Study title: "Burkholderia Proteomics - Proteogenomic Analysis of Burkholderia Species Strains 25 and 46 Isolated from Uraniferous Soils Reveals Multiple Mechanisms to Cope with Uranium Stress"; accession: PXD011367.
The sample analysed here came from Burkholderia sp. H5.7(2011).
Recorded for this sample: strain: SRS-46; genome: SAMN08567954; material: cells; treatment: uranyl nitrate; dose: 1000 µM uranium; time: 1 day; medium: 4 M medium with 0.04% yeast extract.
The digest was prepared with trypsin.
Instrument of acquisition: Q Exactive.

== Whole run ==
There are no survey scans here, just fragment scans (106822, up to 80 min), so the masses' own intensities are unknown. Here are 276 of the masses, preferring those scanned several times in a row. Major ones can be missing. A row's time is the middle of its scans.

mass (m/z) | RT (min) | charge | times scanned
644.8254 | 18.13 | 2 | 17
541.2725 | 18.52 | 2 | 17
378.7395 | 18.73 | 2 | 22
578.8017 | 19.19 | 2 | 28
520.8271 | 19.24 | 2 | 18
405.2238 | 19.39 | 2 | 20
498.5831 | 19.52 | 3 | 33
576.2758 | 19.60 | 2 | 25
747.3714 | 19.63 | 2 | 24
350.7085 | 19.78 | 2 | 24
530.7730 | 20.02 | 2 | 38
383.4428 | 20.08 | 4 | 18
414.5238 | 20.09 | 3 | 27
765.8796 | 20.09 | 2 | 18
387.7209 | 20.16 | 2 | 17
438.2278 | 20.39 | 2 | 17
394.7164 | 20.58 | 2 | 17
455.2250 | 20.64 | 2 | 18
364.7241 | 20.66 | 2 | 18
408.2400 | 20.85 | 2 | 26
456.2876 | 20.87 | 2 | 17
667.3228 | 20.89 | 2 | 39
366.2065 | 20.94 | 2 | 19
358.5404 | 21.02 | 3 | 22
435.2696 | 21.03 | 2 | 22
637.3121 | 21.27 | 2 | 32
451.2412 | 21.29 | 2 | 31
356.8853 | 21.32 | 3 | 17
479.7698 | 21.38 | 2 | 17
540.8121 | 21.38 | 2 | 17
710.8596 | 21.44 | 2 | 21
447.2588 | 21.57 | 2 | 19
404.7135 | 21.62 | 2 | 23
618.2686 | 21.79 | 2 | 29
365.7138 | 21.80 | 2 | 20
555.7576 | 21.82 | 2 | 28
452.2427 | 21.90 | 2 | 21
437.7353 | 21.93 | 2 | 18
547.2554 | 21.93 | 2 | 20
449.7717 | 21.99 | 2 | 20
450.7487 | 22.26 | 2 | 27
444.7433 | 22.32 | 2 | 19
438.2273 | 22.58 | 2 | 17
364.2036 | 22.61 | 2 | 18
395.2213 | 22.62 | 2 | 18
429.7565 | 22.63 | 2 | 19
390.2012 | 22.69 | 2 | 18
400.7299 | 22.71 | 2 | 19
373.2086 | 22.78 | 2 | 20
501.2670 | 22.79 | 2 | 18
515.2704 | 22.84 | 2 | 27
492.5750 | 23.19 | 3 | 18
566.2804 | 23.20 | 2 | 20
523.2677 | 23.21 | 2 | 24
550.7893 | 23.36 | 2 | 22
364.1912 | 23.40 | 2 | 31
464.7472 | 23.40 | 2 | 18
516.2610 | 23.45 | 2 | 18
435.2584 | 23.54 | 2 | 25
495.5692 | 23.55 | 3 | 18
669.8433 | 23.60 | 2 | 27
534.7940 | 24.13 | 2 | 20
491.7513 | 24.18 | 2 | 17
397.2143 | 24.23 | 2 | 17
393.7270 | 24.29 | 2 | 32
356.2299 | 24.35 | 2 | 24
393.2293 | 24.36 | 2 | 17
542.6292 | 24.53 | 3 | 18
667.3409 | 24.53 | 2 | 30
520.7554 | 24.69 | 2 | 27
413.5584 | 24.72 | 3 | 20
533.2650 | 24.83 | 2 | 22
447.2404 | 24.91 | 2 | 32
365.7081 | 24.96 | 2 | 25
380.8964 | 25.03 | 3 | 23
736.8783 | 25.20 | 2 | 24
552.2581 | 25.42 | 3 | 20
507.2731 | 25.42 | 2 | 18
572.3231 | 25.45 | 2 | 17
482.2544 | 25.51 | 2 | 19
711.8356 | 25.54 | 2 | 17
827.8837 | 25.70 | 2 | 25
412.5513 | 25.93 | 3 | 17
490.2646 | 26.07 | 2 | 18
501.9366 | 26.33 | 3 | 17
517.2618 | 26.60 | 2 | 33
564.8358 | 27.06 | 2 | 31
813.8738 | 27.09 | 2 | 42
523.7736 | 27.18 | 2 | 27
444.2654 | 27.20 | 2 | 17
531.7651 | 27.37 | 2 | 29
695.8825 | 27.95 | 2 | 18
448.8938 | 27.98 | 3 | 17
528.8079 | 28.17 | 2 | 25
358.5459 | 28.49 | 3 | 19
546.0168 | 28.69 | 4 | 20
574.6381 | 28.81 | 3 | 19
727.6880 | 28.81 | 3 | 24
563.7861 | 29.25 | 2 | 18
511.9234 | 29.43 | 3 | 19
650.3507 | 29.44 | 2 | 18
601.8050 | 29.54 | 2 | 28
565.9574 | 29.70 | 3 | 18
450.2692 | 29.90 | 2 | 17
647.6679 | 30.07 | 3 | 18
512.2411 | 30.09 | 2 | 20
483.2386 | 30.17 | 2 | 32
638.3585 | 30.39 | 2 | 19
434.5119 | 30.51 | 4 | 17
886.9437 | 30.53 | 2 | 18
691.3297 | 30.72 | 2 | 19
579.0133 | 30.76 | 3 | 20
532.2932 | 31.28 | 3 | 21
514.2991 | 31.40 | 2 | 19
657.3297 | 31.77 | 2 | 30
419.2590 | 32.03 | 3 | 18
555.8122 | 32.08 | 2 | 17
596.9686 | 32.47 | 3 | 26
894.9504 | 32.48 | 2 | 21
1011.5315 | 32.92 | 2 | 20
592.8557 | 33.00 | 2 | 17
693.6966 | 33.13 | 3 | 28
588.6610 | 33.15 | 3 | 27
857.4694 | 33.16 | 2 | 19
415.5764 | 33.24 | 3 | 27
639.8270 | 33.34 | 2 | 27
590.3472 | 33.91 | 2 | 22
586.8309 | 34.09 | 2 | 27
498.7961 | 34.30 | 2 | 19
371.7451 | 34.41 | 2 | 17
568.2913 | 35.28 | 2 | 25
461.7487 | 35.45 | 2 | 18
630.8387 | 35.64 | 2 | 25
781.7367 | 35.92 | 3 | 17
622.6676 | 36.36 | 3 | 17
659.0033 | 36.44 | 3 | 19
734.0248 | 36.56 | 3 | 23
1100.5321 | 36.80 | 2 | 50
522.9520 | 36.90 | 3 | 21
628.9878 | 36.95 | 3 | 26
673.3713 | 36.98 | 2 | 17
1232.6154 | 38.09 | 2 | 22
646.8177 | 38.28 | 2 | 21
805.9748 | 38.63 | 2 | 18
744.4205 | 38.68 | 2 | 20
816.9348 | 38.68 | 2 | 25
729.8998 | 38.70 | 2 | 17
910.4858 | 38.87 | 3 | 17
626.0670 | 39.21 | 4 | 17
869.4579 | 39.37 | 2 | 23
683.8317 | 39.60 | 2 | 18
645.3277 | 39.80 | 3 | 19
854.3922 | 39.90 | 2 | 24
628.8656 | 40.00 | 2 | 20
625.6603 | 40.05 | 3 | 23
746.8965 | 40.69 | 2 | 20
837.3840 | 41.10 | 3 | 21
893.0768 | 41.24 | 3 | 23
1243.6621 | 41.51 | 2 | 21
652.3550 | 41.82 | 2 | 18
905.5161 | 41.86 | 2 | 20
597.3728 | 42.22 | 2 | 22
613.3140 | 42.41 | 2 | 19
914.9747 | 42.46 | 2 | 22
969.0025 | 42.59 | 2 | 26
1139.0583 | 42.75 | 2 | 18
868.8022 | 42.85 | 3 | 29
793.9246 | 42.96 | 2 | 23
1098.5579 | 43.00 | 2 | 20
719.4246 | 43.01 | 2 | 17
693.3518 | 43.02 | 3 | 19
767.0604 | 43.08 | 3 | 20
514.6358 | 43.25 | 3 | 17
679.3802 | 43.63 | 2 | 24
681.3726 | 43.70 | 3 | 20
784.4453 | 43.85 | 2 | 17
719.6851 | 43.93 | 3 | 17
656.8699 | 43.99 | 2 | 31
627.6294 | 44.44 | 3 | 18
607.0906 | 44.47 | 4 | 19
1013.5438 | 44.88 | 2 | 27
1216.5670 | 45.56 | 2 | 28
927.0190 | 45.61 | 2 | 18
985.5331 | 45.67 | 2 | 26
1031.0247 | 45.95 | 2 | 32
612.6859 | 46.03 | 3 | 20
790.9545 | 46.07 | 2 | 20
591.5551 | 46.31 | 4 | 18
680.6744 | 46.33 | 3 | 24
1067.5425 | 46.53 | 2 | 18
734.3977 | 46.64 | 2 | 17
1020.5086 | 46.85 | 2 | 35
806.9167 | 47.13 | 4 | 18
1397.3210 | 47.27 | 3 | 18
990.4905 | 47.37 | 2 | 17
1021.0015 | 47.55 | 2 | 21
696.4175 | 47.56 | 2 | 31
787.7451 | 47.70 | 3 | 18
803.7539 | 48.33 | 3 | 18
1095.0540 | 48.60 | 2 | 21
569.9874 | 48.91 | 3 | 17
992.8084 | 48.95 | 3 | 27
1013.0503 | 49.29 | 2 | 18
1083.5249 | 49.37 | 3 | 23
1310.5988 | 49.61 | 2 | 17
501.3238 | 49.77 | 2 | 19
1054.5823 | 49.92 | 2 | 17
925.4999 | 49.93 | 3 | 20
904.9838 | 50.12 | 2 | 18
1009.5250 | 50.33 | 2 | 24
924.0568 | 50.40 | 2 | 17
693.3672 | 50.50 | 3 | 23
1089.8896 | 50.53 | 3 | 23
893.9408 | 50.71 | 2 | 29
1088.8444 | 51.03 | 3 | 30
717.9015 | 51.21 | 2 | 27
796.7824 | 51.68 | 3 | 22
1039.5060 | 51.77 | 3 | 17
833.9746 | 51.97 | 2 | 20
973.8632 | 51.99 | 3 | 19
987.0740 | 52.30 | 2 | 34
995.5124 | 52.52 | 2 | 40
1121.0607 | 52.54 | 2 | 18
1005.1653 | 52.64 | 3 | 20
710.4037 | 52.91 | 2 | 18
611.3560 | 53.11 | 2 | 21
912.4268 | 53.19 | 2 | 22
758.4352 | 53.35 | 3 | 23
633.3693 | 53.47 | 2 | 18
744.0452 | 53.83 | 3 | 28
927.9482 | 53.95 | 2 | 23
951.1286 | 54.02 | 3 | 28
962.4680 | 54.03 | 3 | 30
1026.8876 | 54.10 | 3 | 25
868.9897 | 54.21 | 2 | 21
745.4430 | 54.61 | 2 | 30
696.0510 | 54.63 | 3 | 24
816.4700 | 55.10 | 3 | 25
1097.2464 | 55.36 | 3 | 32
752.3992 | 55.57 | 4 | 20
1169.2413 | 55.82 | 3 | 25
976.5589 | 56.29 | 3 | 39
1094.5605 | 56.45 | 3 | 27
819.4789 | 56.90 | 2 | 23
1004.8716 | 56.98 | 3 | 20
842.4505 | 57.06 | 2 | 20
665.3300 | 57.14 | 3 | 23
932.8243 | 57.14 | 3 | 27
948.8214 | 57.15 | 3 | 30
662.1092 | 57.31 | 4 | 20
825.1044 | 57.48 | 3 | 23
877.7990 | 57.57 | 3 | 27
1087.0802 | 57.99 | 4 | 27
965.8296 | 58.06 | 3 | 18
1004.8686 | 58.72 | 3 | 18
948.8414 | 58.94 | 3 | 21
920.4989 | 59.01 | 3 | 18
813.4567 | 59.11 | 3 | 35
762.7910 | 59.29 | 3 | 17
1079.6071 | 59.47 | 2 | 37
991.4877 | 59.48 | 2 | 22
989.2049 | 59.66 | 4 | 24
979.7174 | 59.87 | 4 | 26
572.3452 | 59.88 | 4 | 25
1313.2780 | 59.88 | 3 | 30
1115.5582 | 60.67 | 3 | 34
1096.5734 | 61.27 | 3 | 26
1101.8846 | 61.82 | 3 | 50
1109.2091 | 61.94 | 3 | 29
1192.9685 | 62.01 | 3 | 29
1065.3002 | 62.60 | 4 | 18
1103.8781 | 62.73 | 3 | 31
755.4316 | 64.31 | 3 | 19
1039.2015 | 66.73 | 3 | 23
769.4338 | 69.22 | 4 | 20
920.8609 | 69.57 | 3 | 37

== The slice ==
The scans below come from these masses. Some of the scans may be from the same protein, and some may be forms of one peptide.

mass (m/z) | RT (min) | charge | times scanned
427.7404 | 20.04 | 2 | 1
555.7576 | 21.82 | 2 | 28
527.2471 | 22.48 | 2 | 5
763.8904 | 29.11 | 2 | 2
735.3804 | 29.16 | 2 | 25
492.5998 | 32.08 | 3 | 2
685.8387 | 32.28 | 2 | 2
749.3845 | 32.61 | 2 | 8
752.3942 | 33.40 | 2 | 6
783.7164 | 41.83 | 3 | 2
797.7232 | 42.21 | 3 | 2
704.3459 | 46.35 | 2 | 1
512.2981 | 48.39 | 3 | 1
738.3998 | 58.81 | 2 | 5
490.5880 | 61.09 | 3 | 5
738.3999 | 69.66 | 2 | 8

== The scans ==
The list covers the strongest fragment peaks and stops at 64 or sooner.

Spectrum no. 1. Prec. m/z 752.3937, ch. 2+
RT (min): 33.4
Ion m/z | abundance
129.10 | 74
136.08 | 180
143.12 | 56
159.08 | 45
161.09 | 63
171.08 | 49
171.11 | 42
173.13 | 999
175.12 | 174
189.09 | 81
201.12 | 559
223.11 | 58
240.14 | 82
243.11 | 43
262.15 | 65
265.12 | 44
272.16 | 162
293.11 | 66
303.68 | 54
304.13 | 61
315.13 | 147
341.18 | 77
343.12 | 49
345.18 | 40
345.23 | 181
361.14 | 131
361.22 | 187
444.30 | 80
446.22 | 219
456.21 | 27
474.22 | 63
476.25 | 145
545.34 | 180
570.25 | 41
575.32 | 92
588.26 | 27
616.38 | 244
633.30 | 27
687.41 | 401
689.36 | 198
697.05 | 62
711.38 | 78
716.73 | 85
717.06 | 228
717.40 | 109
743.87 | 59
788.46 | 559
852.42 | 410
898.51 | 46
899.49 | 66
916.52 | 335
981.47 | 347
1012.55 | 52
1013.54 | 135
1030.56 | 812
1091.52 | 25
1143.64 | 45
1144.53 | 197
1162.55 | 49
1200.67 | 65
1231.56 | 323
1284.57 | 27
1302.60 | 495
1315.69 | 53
Interpreted peaks: 1030.56 y10; 788.46 y8; 687.41 y7; 916.52 y9; 616.38 y6; 446.22 a5; 345.23 y3; 545.34 y5; 175.12 y1; 272.16 internal ATV; 1013.54 y10-NH3; 361.14 b4; 189.09 b2; 444.30 y4; 899.49 y9-NH3; 1200.67 y12; 161.09 a2; 474.22 b5; 743.87 precursor-NH3²⁺; 1315.69 y13; 1012.55 y10-H2O; 343.12 b4-H2O; 171.08 b2-H2O; 898.51 y9-H2O; 1143.64 y11; 570.25 b6-H2O; 345.18 internal TAAT; 588.26 b6; 456.21 b5-H2O
Possible peptides:
- TSS[+27.9949]GINQTAATVGLR 90%
From: Porin (WK57_31120, A0AA40UUW4, Burkholderia ubonensis)

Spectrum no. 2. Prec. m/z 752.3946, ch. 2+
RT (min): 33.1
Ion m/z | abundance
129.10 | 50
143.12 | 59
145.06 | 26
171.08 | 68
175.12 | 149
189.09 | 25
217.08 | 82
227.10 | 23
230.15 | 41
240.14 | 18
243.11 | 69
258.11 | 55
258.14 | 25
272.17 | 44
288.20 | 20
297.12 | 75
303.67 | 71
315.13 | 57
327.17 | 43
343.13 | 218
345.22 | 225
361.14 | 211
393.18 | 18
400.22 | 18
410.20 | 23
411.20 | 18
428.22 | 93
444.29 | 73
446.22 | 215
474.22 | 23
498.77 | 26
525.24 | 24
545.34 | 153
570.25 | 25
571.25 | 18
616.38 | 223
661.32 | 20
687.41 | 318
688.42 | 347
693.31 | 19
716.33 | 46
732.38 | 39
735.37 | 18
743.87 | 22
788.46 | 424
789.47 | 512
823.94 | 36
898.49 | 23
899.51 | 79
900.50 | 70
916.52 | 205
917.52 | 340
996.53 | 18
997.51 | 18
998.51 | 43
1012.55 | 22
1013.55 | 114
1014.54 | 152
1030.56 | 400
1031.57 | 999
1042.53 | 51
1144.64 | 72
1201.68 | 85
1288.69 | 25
Interpreted peaks: 788.46 y8; 1030.56 y10; 687.41 y7; 345.22 y3; 616.38 y6; 343.13 b4-H2O; 446.22 a5; 361.14 b4; 916.52 y9; 545.34 y5; 175.12 y1; 1013.55 y10-NH3; 444.29 y4; 243.11 internal NQ; 171.08 b2-H2O; 189.09 b2; 570.25 b6-H2O; 258.14 internal TVG; 474.22 b5; 1012.55 y10-H2O; 743.87 precursor-NH3²⁺; 288.20 y2; 240.14 internal TVG-H2O
Possible peptides:
- TSS[+27.9949]GINQTAATVGLR 20%
- [+27.9949]-TSSGINQTAATVGLR 15%
- TS[+27.9949]SGINQTAATVGLR 5%
- other 60%
The peaks do not settle the modification site.
From: Porin (WK57_31120, A0AA40UUW4, Burkholderia ubonensis), if the peptide is right

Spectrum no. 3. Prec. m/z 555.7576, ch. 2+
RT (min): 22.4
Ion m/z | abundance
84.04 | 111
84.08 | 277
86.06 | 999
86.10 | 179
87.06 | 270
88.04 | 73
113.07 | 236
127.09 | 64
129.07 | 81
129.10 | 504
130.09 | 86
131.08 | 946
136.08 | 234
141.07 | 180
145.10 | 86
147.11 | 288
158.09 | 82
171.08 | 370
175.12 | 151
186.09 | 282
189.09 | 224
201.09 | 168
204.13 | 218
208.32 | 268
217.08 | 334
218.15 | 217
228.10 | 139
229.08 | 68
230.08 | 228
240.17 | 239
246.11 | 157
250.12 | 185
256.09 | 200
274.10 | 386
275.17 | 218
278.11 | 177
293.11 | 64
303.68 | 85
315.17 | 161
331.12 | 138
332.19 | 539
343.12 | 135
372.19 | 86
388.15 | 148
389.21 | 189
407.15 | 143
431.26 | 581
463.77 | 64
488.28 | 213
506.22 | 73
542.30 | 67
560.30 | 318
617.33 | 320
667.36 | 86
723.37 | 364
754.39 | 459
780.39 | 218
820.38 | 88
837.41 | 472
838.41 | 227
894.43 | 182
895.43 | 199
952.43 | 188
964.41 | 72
Interpreted peaks: 131.08 a1; 431.26 y4; 332.19 y3; 129.10 y1-H2O; 837.41 y7; 274.10 b2; 723.37 y6; 560.30 y5; 147.11 y1; 84.08 Imm-K-NH3; 87.06 Imm-N; 136.08 Imm-Y; 218.15 y2; 256.09 b2-H2O; 952.43 y8; 315.17 y3-NH3; 246.11 a2; 388.15 b3; 407.15 internal NYE; 84.04 Imm-E-H2O; 820.38 y7-NH3; 130.09 y1-NH3; 88.04 Imm-D; 506.22 internal NYEV; 964.41 b8; 542.30 y5-H2O
Possible peptides:
- [+57.0215]-TDNYEVNAK 80%
- TD[+57.0215]NYEVNAK 5%
The peaks do not settle the modification site.
From: Porin (WK57_31120, A0AA40UUW4, Burkholderia ubonensis)

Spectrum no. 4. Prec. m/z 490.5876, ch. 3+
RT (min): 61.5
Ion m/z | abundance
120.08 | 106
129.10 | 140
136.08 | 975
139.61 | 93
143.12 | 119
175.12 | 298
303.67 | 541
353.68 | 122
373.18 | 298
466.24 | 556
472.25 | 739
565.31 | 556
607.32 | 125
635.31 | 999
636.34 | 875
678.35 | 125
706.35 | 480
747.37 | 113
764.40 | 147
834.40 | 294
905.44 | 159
Interpreted peaks: 635.31 b5; 136.08 Imm-Y; 636.34 y5; 472.25 b4; 466.24 y3; 565.31 y4; 706.35 b6; 373.18 b3; 175.12 y1; 834.40 b7; 905.44 b8; 764.40 y6; 678.35 a6; 607.32 a5; 353.68 b6²⁺; 747.37 y6-NH3
Possible peptides:
- RTDVYAQAVYQR 99%
From: Porin (WK57_31120, A0AA40UUW4, Burkholderia ubonensis)

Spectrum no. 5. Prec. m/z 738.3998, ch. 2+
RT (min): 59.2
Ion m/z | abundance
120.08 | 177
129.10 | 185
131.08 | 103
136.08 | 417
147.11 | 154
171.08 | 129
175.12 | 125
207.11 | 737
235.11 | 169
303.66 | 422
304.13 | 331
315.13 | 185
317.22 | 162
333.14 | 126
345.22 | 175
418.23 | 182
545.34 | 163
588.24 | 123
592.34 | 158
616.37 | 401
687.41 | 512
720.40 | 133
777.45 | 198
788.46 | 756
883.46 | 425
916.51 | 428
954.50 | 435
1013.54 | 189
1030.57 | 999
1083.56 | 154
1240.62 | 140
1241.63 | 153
Compared with scan 1, the neutral mass is about 27.99 Da lighter. The peaks in common include that scan's y1, y3, y5, y6, y7, y8, y9 and y10. Moved by the same mass: scan 1's b4 to 333.14.
Interpreted peaks: 1030.57 y10; 788.46 y8; 687.41 y7; 916.51 y9; 616.37 y6; 1013.54 y10-NH3; 315.13 b4-H2O; 345.22 y3; 545.34 y5; 171.08 b2-H2O; 333.14 b4; 175.12 y1
Possible peptides:
- TSSGINQTAATVGLR 99%
From: Porin (WK57_31120, A0AA40UUW4, Burkholderia ubonensis)

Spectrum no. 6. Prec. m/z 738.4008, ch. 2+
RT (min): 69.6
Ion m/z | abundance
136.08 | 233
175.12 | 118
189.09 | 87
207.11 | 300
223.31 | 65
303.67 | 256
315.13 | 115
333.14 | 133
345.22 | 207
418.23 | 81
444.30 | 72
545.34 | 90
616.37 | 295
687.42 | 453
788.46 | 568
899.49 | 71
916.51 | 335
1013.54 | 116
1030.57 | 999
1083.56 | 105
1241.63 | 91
The same precursor as scan 5, but 10 min later. Recurring here: scan 5's y1, y3, y5, y6, y7, y8, y9 and y10.
Interpreted peaks: 1030.57 y10; 788.46 y8; 687.42 y7; 916.51 y9; 616.37 y6; 345.22 y3; 333.14 b4; 175.12 y1; 1013.54 y10-NH3; 315.13 b4-H2O; 545.34 y5; 189.09 b2; 444.30 y4; 899.49 y9-NH3
Possible peptides:
- TSSGINQTAATVGLR 90%
From: Porin (WK57_31120, A0AA40UUW4, Burkholderia ubonensis)

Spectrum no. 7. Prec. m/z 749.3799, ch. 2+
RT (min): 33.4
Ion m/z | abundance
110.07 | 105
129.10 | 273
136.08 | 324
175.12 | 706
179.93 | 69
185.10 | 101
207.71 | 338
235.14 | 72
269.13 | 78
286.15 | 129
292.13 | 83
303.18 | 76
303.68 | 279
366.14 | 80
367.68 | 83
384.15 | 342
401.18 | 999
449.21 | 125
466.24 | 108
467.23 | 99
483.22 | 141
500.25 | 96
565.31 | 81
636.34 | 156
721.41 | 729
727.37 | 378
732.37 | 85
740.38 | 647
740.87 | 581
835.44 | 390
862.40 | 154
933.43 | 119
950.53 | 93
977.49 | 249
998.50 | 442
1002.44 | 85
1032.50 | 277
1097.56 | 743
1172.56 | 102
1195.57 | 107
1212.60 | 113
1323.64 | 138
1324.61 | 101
Against scan 4, this peptide measures about 28.00 Da heavier. Shared peaks include that scan's y1, y3, y4 and y5. Shifted by that mass, divided by the ion's charge: that scan's b3 to 401.18, b4 to 500.25, b6²⁺ to 367.68, b7 to 862.40, b8 to 933.43.
Interpreted peaks: 401.18 b3; 1097.56 y9; 175.12 y1; 740.38 precursor-H2O²⁺; 740.87 precursor-NH3²⁺; 998.50 y8; 835.44 y7; 384.15 b3-NH3; 136.08 Imm-Y; 1032.50 b9; 636.34 y5; 862.40 b7; 483.22 b4-NH3; 1323.64 b11; 286.15 b2; 449.21 y3-NH3; 933.43 b8; 1212.60 y10; 466.24 y3; 1195.57 b10; 185.10 b1; 467.23 b8²⁺; 500.25 b4; 292.13 internal YQ; 367.68 b6²⁺; 565.31 y4; 269.13 b2-NH3; 303.18 y2
Possible peptides:
- [+27.9949]-RTDVYAQAVYQR 85%
- other 15%
From: Porin (WK57_31120, A0AA40UUW4, Burkholderia ubonensis)

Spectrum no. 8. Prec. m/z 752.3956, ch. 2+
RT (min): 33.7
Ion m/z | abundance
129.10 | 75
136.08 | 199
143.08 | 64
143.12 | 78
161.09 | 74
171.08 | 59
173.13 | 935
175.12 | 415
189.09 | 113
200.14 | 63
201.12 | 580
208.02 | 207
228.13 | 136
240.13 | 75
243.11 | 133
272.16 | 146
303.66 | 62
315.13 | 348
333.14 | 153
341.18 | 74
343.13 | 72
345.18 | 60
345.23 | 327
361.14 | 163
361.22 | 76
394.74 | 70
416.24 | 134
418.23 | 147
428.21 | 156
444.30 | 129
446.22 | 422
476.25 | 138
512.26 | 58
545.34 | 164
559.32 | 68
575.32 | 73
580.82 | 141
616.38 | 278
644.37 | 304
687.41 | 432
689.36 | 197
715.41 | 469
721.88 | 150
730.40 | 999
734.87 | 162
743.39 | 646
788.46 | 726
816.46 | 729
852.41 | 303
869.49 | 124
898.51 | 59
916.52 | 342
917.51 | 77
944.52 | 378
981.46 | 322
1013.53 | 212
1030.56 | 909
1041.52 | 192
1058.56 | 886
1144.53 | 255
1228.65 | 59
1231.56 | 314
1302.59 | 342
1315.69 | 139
Same precursor as scan 1 and at about the same time. A modification may sit on another residue here, which would move the fragments between the two sites. Recurring here: scan 1's b2, y1, y3, y4, y5, y6, y7 and y13.
Interpreted peaks: 1058.56 y10; 816.46 y8; 743.39 precursor-H2O²⁺; 687.41 y7; 446.22 b5; 175.12 y1; 944.52 y9; 315.13 b4-H2O; 345.23 y3; 616.38 y6; 1041.52 y10-NH3; 545.34 y5; 428.21 b5-H2O; 333.14 b4; 418.23 a5; 272.16 internal ATV; 1315.69 y13; 444.30 y4; 189.09 b2; 161.09 a2; 345.18 internal SSGI; 171.08 b2-H2O; 1228.65 y12
Possible peptides:
- TSSGINQT[+27.9949]AATVGLR 60%
- TSS[+27.9949]GINQTAATVGLR 5%
- other 35%
The peaks do not settle the modification site.
From: Porin (WK57_31120, A0AA40UUW4, Burkholderia ubonensis), if the peptide is right

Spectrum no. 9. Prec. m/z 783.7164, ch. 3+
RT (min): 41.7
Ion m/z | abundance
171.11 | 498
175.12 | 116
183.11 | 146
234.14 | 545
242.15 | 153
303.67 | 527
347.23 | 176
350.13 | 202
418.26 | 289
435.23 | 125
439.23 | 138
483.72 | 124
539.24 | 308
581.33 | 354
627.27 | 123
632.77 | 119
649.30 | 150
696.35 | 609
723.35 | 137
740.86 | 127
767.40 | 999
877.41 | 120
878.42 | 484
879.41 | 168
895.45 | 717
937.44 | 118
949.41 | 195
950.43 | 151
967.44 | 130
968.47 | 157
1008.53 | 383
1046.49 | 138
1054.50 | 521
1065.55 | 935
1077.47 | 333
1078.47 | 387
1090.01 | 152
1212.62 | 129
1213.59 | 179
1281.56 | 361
Interpreted peaks: 767.40 y7; 1065.55 y10; 895.45 y8; 696.35 y6; 234.14 y2; 171.11 b2; 878.42 y8-NH3; 1008.53 y9; 581.33 y5; 418.26 y4; 350.13 internal ADY; 347.23 y3; 242.15 internal LQ; 1090.01 y19²⁺; 439.23 y8-H2O²⁺; 1212.62 y11; 435.23 internal YALS
Possible peptides:
- VAGQSQHWN[+0.9840]QFGLQADYALSK 50%
- VAGQ[+0.9840]SQHWNQFGLQADYALSK 15%
- VAGQSQ[+0.9840]HWNQFGLQADYALSK 10%
- VAGQSQHWNQ[+0.9840]FGLQADYALSK 10%
From: Porin (WK57_31120, A0AA40UUW4, Burkholderia ubonensis)

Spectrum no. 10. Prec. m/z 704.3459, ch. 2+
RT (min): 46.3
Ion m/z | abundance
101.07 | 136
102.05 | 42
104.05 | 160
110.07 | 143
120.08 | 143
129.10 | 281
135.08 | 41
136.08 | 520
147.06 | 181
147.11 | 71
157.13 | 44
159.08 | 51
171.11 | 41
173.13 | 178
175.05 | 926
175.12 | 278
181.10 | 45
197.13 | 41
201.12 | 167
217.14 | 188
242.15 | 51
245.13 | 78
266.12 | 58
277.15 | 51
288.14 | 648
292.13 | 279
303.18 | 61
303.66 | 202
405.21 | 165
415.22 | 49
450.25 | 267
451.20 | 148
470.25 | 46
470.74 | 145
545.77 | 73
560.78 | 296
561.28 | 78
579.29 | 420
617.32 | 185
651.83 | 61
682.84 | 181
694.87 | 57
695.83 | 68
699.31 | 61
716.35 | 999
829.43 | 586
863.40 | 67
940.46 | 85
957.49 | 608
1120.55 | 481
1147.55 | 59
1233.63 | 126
Interpreted peaks: 716.35 y5; 175.05 b1; 288.14 b2; 957.49 y7; 829.43 y6; 136.08 Imm-Y; 1120.55 y8; 579.29 y4; 560.78 y8²⁺; 292.13 internal YQ; 175.12 y1; 450.25 y3; 617.32 y9²⁺; 147.06 a1; 405.21 internal LYQ; 104.05 Imm-M; 451.20 b3; 470.74 y7-NH3²⁺; 120.08 Imm-F; 110.07 Imm-H; 101.07 Imm-Q; 1233.63 y9; 940.46 y7-NH3; 561.28 y4-H2O; 695.83 precursor-NH3²⁺; 699.31 y5-NH3; 303.18 y2; 277.15 internal LY; 242.15 internal QL; 415.22 y6²⁺; 470.25 y7-H2O²⁺; 102.05 Imm-E
Possible peptides:
- [+43.0058]-MLYQLHEFQR 90%
From: Polyhydroxyalkanoate depolymerase (C5615_14045, A0A2S8IU38, Burkholderia cepacia)

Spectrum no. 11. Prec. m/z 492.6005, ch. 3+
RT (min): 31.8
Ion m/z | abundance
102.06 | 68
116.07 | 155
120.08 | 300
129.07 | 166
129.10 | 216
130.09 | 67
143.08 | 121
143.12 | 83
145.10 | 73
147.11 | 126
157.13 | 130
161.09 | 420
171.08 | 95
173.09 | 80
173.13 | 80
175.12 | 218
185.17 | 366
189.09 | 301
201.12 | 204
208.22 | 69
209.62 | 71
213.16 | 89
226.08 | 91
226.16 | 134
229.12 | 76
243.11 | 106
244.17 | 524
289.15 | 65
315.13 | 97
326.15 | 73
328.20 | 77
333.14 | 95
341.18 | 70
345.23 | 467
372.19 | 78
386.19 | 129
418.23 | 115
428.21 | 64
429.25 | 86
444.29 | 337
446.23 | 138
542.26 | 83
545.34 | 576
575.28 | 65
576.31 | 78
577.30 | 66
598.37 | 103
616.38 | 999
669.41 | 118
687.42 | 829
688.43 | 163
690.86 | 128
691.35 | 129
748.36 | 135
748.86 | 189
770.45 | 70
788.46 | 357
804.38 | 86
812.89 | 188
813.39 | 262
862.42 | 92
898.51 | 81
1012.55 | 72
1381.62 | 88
Same neutral mass as scan 5, at another charge, but 27 min earlier. Shared peaks include that scan's b4, y1, y3, y5, y6, y7 and y8.
Interpreted peaks: 616.38 y6; 687.42 y7; 545.34 y5; 345.23 y3; 161.09 a2; 788.46 y8; 444.29 y4; 189.09 b2; 175.12 y1; 201.12 internal TV; 446.23 b5; 143.08 internal AA; 669.41 y7-H2O; 418.23 a5; 243.11 internal NQ; 598.37 y6-H2O; 315.13 b4-H2O; 171.08 b2-H2O; 333.14 b4; 542.26 b6-H2O; 898.51 y9-H2O; 173.09 internal TA; 173.13 internal TV-CO; 372.19 internal SGIN; 328.20 y3-NH3; 145.10 internal TA-CO; 1012.55 y10-H2O; 770.45 y8-H2O; 428.21 b5-H2O
Possible peptides:
- TSSGINQTAATVGLR 99%
From: Porin (WK57_31120, A0AA40UUW4, Burkholderia ubonensis)

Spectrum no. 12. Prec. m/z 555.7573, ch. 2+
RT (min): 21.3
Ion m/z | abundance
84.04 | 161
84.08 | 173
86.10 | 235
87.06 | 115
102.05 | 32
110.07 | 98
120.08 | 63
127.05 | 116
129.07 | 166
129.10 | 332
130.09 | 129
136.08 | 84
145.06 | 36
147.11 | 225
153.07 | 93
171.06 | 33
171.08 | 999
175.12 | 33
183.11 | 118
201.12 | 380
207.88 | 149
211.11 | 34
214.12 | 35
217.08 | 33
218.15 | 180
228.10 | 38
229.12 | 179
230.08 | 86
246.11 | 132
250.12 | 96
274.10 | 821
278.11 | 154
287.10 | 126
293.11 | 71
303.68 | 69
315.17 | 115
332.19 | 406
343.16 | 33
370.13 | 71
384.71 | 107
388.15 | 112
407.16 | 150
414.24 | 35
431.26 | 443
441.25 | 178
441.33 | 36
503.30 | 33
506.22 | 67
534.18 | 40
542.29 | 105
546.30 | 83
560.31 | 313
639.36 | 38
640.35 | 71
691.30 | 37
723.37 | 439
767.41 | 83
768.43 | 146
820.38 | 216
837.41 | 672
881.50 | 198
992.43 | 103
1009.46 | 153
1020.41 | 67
Interpreted peaks: 274.10 b2; 837.41 y7; 431.26 y4; 723.37 y6; 332.19 y3; 201.12 y2-NH3; 129.10 y1-H2O; 560.31 y5; 147.11 y1; 820.38 y7-NH3; 218.15 y2; 229.12 internal EV; 84.08 Imm-K-NH3; 84.04 Imm-E-H2O; 278.11 internal NY; 1009.46 y8; 407.16 internal NYE; 246.11 a2; 130.09 y1-NH3; 287.10 internal D[+57.0215]N; 87.06 Imm-N; 315.17 y3-NH3; 388.15 b3; 542.29 y5-H2O; 992.43 y8-NH3; 250.12 internal NY-CO; 136.08 Imm-Y; 370.13 b3-H2O; 293.11 internal YE; 506.22 internal NYEV; 534.18 b4-NH3; 414.24 y4-NH3; 214.12 internal VN; 211.11 internal EV-H2O; 343.16 internal EVN; 102.05 Imm-E
Possible peptides:
- TD[+57.0215]NYEVNAK 90%
From: Porin (WK57_31120, A0AA40UUW4, Burkholderia ubonensis)

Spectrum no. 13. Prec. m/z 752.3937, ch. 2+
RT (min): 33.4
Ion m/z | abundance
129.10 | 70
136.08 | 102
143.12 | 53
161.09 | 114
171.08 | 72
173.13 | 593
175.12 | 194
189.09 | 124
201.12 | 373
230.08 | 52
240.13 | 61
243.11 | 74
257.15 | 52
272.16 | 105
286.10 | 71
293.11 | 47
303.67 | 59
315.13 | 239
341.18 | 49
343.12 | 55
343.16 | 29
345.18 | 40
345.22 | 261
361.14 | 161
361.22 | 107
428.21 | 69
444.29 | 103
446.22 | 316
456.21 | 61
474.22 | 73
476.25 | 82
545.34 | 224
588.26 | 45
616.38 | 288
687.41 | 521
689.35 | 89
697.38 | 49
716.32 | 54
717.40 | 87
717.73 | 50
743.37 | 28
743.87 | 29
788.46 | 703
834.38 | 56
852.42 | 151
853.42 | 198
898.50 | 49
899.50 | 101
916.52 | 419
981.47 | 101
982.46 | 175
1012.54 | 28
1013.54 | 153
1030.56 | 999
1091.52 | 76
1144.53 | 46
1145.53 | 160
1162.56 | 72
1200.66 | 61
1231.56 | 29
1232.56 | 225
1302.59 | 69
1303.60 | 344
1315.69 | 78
The same precursor as scan 1 and at about the same time. Shared peaks include scan 1's y4, y5, y6, y7, y8, y9, y10 and y13.
Interpreted peaks: 1030.56 y10; 788.46 y8; 173.13 internal TV-CO; 687.41 y7; 916.52 y9; 201.12 internal TV; 446.22 a5; 616.38 y6; 345.22 y3; 545.34 y5; 175.12 y1; 361.14 b4; 1013.54 y10-NH3; 189.09 b2; 161.09 a2; 272.16 internal ATV; 444.29 y4; 899.50 y9-NH3; 1315.69 y13; 243.11 internal NQ; 474.22 b5; 171.08 b2-H2O; 286.10 b3-H2O; 456.21 b5-H2O; 343.12 b4-H2O; 716.32 b7; 588.26 b6; 345.18 internal TAAT; 743.87 precursor-NH3²⁺
Possible peptides:
- TSS[+27.9949]GINQTAATVGLR 90%
From: Porin (WK57_31120, A0AA40UUW4, Burkholderia ubonensis)

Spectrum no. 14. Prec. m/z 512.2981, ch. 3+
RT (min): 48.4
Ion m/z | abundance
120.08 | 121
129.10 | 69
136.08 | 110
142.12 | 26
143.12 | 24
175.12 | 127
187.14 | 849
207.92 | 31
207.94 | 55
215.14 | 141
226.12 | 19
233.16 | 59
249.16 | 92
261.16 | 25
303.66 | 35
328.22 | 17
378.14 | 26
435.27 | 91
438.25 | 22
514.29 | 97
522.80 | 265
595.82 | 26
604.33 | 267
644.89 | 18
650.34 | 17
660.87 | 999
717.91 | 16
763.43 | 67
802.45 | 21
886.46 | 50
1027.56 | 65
Interpreted peaks: 660.87 y10²⁺; 187.14 a2; 604.33 y9²⁺; 522.80 y8²⁺; 215.14 b2; 175.12 y1; 120.08 Imm-F; 136.08 Imm-Y; 514.29 y8-NH3²⁺; 435.27 y3; 233.16 internal FI-CO; 595.82 y9-NH3²⁺; 261.16 internal FI; 802.45 y6-NH3; 226.12 internal PQ
Possible peptides:
- TIIYPQLRDFIR 90%
From: Polyhydroxyalkanoate depolymerase (C5615_14045, A0A2S8IU38, Burkholderia cepacia)

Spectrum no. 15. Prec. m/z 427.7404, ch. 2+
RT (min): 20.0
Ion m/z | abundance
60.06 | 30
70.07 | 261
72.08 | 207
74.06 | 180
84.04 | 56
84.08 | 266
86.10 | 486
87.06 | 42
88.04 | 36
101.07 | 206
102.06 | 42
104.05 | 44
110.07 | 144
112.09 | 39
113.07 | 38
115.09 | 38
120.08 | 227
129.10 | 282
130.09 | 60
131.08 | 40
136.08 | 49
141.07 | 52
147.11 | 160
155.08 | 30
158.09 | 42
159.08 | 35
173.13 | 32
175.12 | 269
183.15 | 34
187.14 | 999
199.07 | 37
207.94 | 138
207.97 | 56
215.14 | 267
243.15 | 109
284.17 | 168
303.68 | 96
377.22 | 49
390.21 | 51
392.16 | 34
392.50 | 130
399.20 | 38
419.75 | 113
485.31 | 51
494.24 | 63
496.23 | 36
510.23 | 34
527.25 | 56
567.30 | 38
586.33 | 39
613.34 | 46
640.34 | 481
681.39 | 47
Interpreted peaks: 187.14 a2; 86.10 Imm-L/I; 640.34 y5; 129.10 y1-H2O; 215.14 b2; 84.08 Imm-K-NH3; 101.07 Imm-Q; 74.06 a1; 284.17 y2; 147.11 y1; 110.07 Imm-H; 494.24 internal LQDH; 130.09 y1-NH3; 527.25 y4; 84.04 Imm-Q-NH3; 377.22 y6²⁺; 399.20 y3; 88.04 Imm-D; 510.23 y4-NH3
Possible peptides:
- TLLQDHK 99%
From: Polyhydroxyalkanoate depolymerase (C5615_14045, A0A2S8IU38, Burkholderia cepacia)

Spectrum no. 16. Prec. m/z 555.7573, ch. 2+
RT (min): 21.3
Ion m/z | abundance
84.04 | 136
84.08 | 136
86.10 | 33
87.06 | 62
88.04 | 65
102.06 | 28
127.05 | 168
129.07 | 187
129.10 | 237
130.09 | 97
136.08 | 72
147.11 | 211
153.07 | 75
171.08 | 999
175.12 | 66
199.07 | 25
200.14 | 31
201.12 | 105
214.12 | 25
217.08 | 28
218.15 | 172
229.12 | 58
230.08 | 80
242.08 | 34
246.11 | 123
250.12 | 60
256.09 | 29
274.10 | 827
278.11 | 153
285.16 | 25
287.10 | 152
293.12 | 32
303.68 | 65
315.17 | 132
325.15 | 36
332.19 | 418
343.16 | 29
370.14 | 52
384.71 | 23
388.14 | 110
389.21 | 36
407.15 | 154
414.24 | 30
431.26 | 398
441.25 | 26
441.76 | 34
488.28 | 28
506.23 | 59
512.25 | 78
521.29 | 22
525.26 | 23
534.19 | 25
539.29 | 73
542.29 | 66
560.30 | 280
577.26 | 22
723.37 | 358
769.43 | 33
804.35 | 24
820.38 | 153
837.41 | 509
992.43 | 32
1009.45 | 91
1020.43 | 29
Same precursor as scan 12 and at about the same time. The peaks in common include scan 12's y1, y2, y3, y4, y5, y6, y7 and y8.
Interpreted peaks: 274.10 b2; 837.41 y7; 332.19 y3; 431.26 y4; 723.37 y6; 560.30 y5; 129.10 y1-H2O; 147.11 y1; 218.15 y2; 407.15 internal NYE; 278.11 internal NY; 820.38 y7-NH3; 287.10 internal D[+57.0215]N; 84.08 Imm-K-NH3; 84.04 Imm-E-H2O; 315.17 y3-NH3; 246.11 a2; 388.14 b3; 201.12 y2-NH3; 130.09 y1-NH3; 1009.45 y8; 136.08 Imm-Y; 542.29 y5-H2O; 87.06 Imm-N; 250.12 internal NY-CO; 506.23 internal NYEV; 229.12 internal EV; 370.14 b3-H2O; 325.15 internal EVN-H2O; 293.12 internal YE; 992.43 y8-NH3; 200.14 y2-H2O; 414.24 y4-NH3; 343.16 internal EVN; 256.09 b2-H2O; 102.06 Imm-E; 285.16 internal VNA; 214.12 internal VN; 534.19 b4-NH3
Possible peptides:
- TD[+57.0215]NYEVNAK 90%
From: Porin (WK57_31120, A0AA40UUW4, Burkholderia ubonensis)

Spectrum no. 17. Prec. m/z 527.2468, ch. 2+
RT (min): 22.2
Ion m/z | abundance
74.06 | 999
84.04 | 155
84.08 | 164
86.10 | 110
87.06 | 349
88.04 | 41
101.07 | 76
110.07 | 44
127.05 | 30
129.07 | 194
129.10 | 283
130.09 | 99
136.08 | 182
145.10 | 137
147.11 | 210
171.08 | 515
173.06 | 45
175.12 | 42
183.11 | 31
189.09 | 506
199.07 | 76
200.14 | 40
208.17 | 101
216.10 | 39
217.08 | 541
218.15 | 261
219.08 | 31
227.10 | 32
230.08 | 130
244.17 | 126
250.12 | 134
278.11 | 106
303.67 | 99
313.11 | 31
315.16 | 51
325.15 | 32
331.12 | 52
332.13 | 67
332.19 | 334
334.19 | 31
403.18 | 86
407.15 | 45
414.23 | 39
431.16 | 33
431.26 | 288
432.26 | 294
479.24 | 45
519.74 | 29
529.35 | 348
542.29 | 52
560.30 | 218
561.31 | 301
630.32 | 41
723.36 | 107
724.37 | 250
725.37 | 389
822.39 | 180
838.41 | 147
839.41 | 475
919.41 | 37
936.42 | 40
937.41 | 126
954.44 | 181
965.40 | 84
Compared with scan 12, the neutral mass is about 57.02 Da lighter. Shared peaks include scan 12's y1, y2, y3, y4, y5 and y6. Shifted by that mass: that scan's b2 to 217.08, b3 to 331.12.
Interpreted peaks: 74.06 a1; 217.08 b2; 189.09 a2; 87.06 Imm-N; 332.19 y3; 431.26 y4; 129.10 y1-H2O; 218.15 y2; 560.30 y5; 147.11 y1; 136.08 Imm-Y; 84.08 Imm-K-NH3; 84.04 Imm-E-H2O; 723.36 y6; 130.09 y1-NH3; 199.07 b2-H2O; 542.29 y5-H2O; 331.12 b3; 315.16 y3-NH3; 407.15 internal NYE; 88.04 Imm-D; 200.14 y2-H2O; 414.23 y4-NH3; 313.11 b3-H2O
Possible peptides:
- TDNYEVNAK 99%
From: Porin (WK57_31120, A0AA40UUW4, Burkholderia ubonensis)

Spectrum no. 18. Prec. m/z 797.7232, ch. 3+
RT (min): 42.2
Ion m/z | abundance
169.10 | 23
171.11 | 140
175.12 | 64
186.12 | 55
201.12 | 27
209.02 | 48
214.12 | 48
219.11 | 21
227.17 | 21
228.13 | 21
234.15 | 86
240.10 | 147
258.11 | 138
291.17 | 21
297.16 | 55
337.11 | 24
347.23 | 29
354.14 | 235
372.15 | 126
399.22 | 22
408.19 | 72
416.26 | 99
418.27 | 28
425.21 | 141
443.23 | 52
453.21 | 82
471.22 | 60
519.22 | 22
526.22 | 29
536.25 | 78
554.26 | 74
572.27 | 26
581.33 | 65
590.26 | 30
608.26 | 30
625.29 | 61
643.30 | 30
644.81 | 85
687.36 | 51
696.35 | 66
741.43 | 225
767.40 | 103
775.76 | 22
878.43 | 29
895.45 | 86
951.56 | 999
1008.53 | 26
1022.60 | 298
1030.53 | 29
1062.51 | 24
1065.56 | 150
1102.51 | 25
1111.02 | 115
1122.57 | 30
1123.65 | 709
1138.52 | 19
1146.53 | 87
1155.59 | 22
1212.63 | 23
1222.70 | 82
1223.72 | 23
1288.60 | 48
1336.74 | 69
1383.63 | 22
Interpreted peaks: no assignments
Possible peptides: none found

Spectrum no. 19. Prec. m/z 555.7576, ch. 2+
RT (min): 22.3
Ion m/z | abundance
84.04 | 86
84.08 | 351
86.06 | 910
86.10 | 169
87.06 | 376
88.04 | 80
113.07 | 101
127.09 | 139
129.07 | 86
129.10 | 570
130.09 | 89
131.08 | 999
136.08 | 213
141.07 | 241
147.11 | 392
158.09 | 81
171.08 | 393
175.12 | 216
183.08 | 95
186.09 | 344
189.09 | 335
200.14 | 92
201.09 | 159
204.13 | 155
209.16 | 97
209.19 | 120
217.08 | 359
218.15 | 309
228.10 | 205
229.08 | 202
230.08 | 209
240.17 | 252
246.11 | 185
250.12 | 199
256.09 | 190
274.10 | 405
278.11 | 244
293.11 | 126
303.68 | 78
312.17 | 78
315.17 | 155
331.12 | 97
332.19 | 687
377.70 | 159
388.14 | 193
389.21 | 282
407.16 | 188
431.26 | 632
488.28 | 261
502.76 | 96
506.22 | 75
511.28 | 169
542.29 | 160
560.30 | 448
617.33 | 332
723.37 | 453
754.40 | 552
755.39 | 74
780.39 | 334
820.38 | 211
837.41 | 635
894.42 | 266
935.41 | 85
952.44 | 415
Same precursor as scan 12. A modification may sit on another residue here, which would move the fragments between the two sites. The peaks in common include scan 12's b3, y1, y2, y3, y4, y5, y6 and y7.
Interpreted peaks: 131.08 a1; 332.19 y3; 837.41 y7; 431.26 y4; 129.10 y1-H2O; 723.37 y6; 560.30 y5; 952.44 y8; 274.10 b2; 147.11 y1; 87.06 Imm-N; 84.08 Imm-K-NH3; 186.09 internal NA; 218.15 y2; 278.11 internal NY; 136.08 Imm-Y; 820.38 y7-NH3; 230.08 internal DN; 250.12 internal NY-CO; 388.14 b3; 256.09 b2-H2O; 407.16 internal NYE; 246.11 a2; 542.29 y5-H2O; 315.17 y3-NH3; 293.11 internal YE; 200.14 y2-H2O; 130.09 y1-NH3; 84.04 Imm-E-H2O; 935.41 y8-NH3; 158.09 internal NA-CO; 88.04 Imm-D
Possible peptides:
- [+57.0215]-TDNYEVNAK 85%
- other 15%
From: Porin (WK57_31120, A0AA40UUW4, Burkholderia ubonensis)

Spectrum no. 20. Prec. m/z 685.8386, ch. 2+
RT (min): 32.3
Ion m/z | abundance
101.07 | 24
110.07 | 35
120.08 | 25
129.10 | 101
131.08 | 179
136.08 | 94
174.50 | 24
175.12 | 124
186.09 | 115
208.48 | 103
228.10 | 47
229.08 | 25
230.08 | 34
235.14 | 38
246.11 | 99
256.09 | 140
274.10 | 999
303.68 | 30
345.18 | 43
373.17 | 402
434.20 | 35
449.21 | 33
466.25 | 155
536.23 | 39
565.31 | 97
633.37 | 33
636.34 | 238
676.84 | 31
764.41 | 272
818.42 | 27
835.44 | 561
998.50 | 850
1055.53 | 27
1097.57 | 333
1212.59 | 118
Relative to scan 4, this peptide measures about 99.08 Da lighter. Recurring here: scan 4's y1, y3, y4, y5 and y6. Shifted by that mass: that scan's b3 to 274.10 (b2 here), b4 to 373.17 (b3 here), b5 to 536.23 (b4 here).
Interpreted peaks: 274.10 b2; 998.50 y8; 835.44 y7; 373.17 b3; 1097.57 y9; 764.41 y6; 636.34 y5; 131.08 a1; 466.25 y3; 256.09 b2-H2O; 175.12 y1; 1212.59 y10; 246.11 a2; 565.31 y4; 136.08 Imm-Y; 345.18 a3; 536.23 b4; 434.20 internal YAQA; 449.21 y3-NH3; 818.42 y7-NH3; 101.07 Imm-Q
Possible peptides:
- [+57.0215]-TDVYAQAVYQR 85%
- TD[+57.0215]VYAQAVYQR 5%
The peaks do not settle the modification site.
From: Porin (WK57_31120, A0AA40UUW4, Burkholderia ubonensis)

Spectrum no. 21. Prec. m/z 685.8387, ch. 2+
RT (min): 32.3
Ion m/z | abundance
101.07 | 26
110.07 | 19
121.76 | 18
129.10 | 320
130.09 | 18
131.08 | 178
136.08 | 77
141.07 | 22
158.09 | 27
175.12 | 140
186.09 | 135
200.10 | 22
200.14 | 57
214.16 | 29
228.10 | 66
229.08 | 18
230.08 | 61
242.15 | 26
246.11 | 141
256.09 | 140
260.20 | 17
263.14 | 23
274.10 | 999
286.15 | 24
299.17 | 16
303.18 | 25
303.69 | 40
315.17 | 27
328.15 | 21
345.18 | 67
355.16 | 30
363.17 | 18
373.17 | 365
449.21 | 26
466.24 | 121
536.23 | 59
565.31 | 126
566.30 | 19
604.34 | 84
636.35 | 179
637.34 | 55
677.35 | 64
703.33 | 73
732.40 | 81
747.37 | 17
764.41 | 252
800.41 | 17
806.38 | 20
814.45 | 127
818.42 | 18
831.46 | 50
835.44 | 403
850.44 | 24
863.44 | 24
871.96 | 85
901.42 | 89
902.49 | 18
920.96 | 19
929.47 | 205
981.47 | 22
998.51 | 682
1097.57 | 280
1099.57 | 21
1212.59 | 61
The same precursor as scan 20 and at about the same time. The peaks in common include that scan's y3, y4, y5, y6, y7, y8, y9 and y10.
Interpreted peaks: 274.10 b2; 998.51 y8; 835.44 y7; 373.17 b3; 1097.57 y9; 764.41 y6; 636.35 y5; 131.08 a1; 246.11 a2; 175.12 y1; 256.09 b2-H2O; 565.31 y4; 466.24 y3; 136.08 Imm-Y; 345.18 a3; 1212.59 y10; 536.23 b4; 355.16 b3-H2O; 158.09 y1-NH3; 101.07 Imm-Q; 449.21 y3-NH3; 303.18 y2; 286.15 y2-NH3; 263.14 internal VY; 981.47 y8-NH3; 200.10 internal AQ; 363.17 internal YAQ; 747.37 y6-NH3; 299.17 internal QAV
Possible peptides:
- [+57.0215]-TDVYAQAVYQR 85%
- other 15%
From: Porin (WK57_31120, A0AA40UUW4, Burkholderia ubonensis)

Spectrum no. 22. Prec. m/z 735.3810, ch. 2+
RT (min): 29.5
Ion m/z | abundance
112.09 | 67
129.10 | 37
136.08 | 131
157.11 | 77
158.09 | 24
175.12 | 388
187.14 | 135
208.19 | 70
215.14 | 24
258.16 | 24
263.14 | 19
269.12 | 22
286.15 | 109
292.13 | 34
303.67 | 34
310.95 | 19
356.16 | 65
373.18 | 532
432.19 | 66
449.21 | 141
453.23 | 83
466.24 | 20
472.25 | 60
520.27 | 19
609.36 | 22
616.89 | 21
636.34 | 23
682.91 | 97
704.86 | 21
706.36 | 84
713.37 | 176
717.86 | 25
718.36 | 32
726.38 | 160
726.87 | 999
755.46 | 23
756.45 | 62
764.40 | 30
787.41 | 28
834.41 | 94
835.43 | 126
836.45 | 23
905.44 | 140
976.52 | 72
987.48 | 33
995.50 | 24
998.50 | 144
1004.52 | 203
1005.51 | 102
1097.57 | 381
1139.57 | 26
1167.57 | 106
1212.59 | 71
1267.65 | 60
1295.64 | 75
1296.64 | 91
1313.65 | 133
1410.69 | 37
The same neutral mass as scan 4, in a different charge state, but 32 min earlier. The peaks in common include that scan's b4, b6, b7, b8, y1, y3, y5 and y6.
Interpreted peaks: 726.87 precursor-NH3²⁺; 373.18 b3; 175.12 y1; 1097.57 y9; 1004.52 b9; 726.38 precursor-H2O²⁺; 998.50 y8; 449.21 y3-NH3; 905.44 b8; 1313.65 y11; 136.08 Imm-Y; 835.43 y7; 286.15 y2-NH3; 1167.57 b10; 834.41 b7; 1296.64 y11-NH3; 706.36 b6; 453.23 b8²⁺; 157.11 y1-H2O; 1295.64 b11; 976.52 a9; 1212.59 y10; 112.09 Imm-R-NH3; 356.16 b3-NH3; 472.25 b4; 1267.65 a11; 292.13 internal YQ; 987.48 b9-NH3; 764.40 y6; 158.09 y1-NH3; 258.16 b2; 636.34 y5; 466.24 y3; 263.14 internal VY
Possible peptides:
- RTDVYAQAVYQR 99%
From: Porin (WK57_31120, A0AA40UUW4, Burkholderia ubonensis)

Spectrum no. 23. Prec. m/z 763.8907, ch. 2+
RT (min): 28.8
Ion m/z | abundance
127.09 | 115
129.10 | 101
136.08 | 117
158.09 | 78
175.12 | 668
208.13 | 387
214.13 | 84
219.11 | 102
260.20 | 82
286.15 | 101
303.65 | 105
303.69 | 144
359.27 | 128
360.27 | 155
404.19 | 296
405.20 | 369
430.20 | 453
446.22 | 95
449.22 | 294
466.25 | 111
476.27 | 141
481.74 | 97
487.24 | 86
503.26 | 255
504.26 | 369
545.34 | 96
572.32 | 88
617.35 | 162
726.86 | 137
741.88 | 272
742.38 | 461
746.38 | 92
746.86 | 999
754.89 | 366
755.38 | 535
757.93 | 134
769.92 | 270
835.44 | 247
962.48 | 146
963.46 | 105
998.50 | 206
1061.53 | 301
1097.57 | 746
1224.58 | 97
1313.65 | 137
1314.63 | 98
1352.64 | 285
Against scan 22, this peptide measures about 57.02 Da heavier. The peaks in common include that scan's y1, y3, y7, y8, y9 and y11. Shifted by that mass, divided by the ion's charge: scan 22's b3 to 430.20, b8 to 962.48, b8²⁺ to 481.74, b9 to 1061.53, b10 to 1224.58.
Interpreted peaks: 1097.57 y9; 175.12 y1; 755.38 precursor-NH3²⁺; 430.20 b3; 754.89 precursor-H2O²⁺; 1061.53 b9; 449.22 y3-NH3; 1352.64 b11; 835.44 y7; 998.50 y8; 962.48 b8; 1313.65 y11; 136.08 Imm-Y; 466.25 y3; 286.15 y2-NH3; 481.74 b8²⁺; 1224.58 b10; 446.22 b7²⁺; 214.13 b1; 158.09 y1-NH3
Possible peptides:
- [+57.0215]-RTDVYAQAVYQR 80%
- other 20%
From: Porin (WK57_31120, A0AA40UUW4, Burkholderia ubonensis), if the peptide is right

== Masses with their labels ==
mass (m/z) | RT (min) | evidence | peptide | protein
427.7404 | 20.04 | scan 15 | TLLQDHK | Polyhydroxyalkanoate depolymerase (A0A2S8IU38)
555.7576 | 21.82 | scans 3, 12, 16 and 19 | TD[+57.0215]NYEVNAK | Porin (A0AA40UUW4)
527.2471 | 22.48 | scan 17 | TDNYEVNAK | Porin (A0AA40UUW4)
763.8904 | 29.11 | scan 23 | [+57.0215]-RTDVYAQAVYQR (uncertain) | Porin (A0AA40UUW4), if the peptide is right
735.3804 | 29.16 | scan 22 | RTDVYAQAVYQR | Porin (A0AA40UUW4)
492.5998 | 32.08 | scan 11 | TSSGINQTAATVGLR | Porin (A0AA40UUW4)
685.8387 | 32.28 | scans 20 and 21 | [+57.0215]-TDVYAQAVYQR | Porin (A0AA40UUW4)
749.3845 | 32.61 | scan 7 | [+27.9949]-RTDVYAQAVYQR | Porin (A0AA40UUW4)
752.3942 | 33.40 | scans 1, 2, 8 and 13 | TSS[+27.9949]GINQTAATVGLR | Porin (A0AA40UUW4)
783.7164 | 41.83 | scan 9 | VAGQSQHWN[+0.9840]QFGLQADYALSK (uncertain) | Porin (A0AA40UUW4)
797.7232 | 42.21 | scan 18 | unassigned | -
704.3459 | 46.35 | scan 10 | [+43.0058]-MLYQLHEFQR | Polyhydroxyalkanoate depolymerase (A0A2S8IU38)
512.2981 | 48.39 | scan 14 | TIIYPQLRDFIR | Polyhydroxyalkanoate depolymerase (A0A2S8IU38)
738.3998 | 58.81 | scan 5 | TSSGINQTAATVGLR | Porin (A0AA40UUW4)
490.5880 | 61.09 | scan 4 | RTDVYAQAVYQR | Porin (A0AA40UUW4)
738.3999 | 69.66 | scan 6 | TSSGINQTAATVGLR | Porin (A0AA40UUW4)

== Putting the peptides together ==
- Scans 1, 3, 4, 5, 6, 7, 9, 11, 12, 13, 16, 17, 19, 20, 21 and 22: 5 peptides of Porin (WK57_31120, A0AA40UUW4, Burkholderia ubonensis). These scans cover residues 267-275, 295-327 and 347-361 of its 364 residues. Scans 2, 8 and 23 may belong here too.
- Scans 10, 14 and 15: 3 peptides of Polyhydroxyalkanoate depolymerase (C5615_14045, A0A2S8IU38, Burkholderia cepacia). These scans cover residues 1-10, 131-137 and 399-410 of its 490 residues.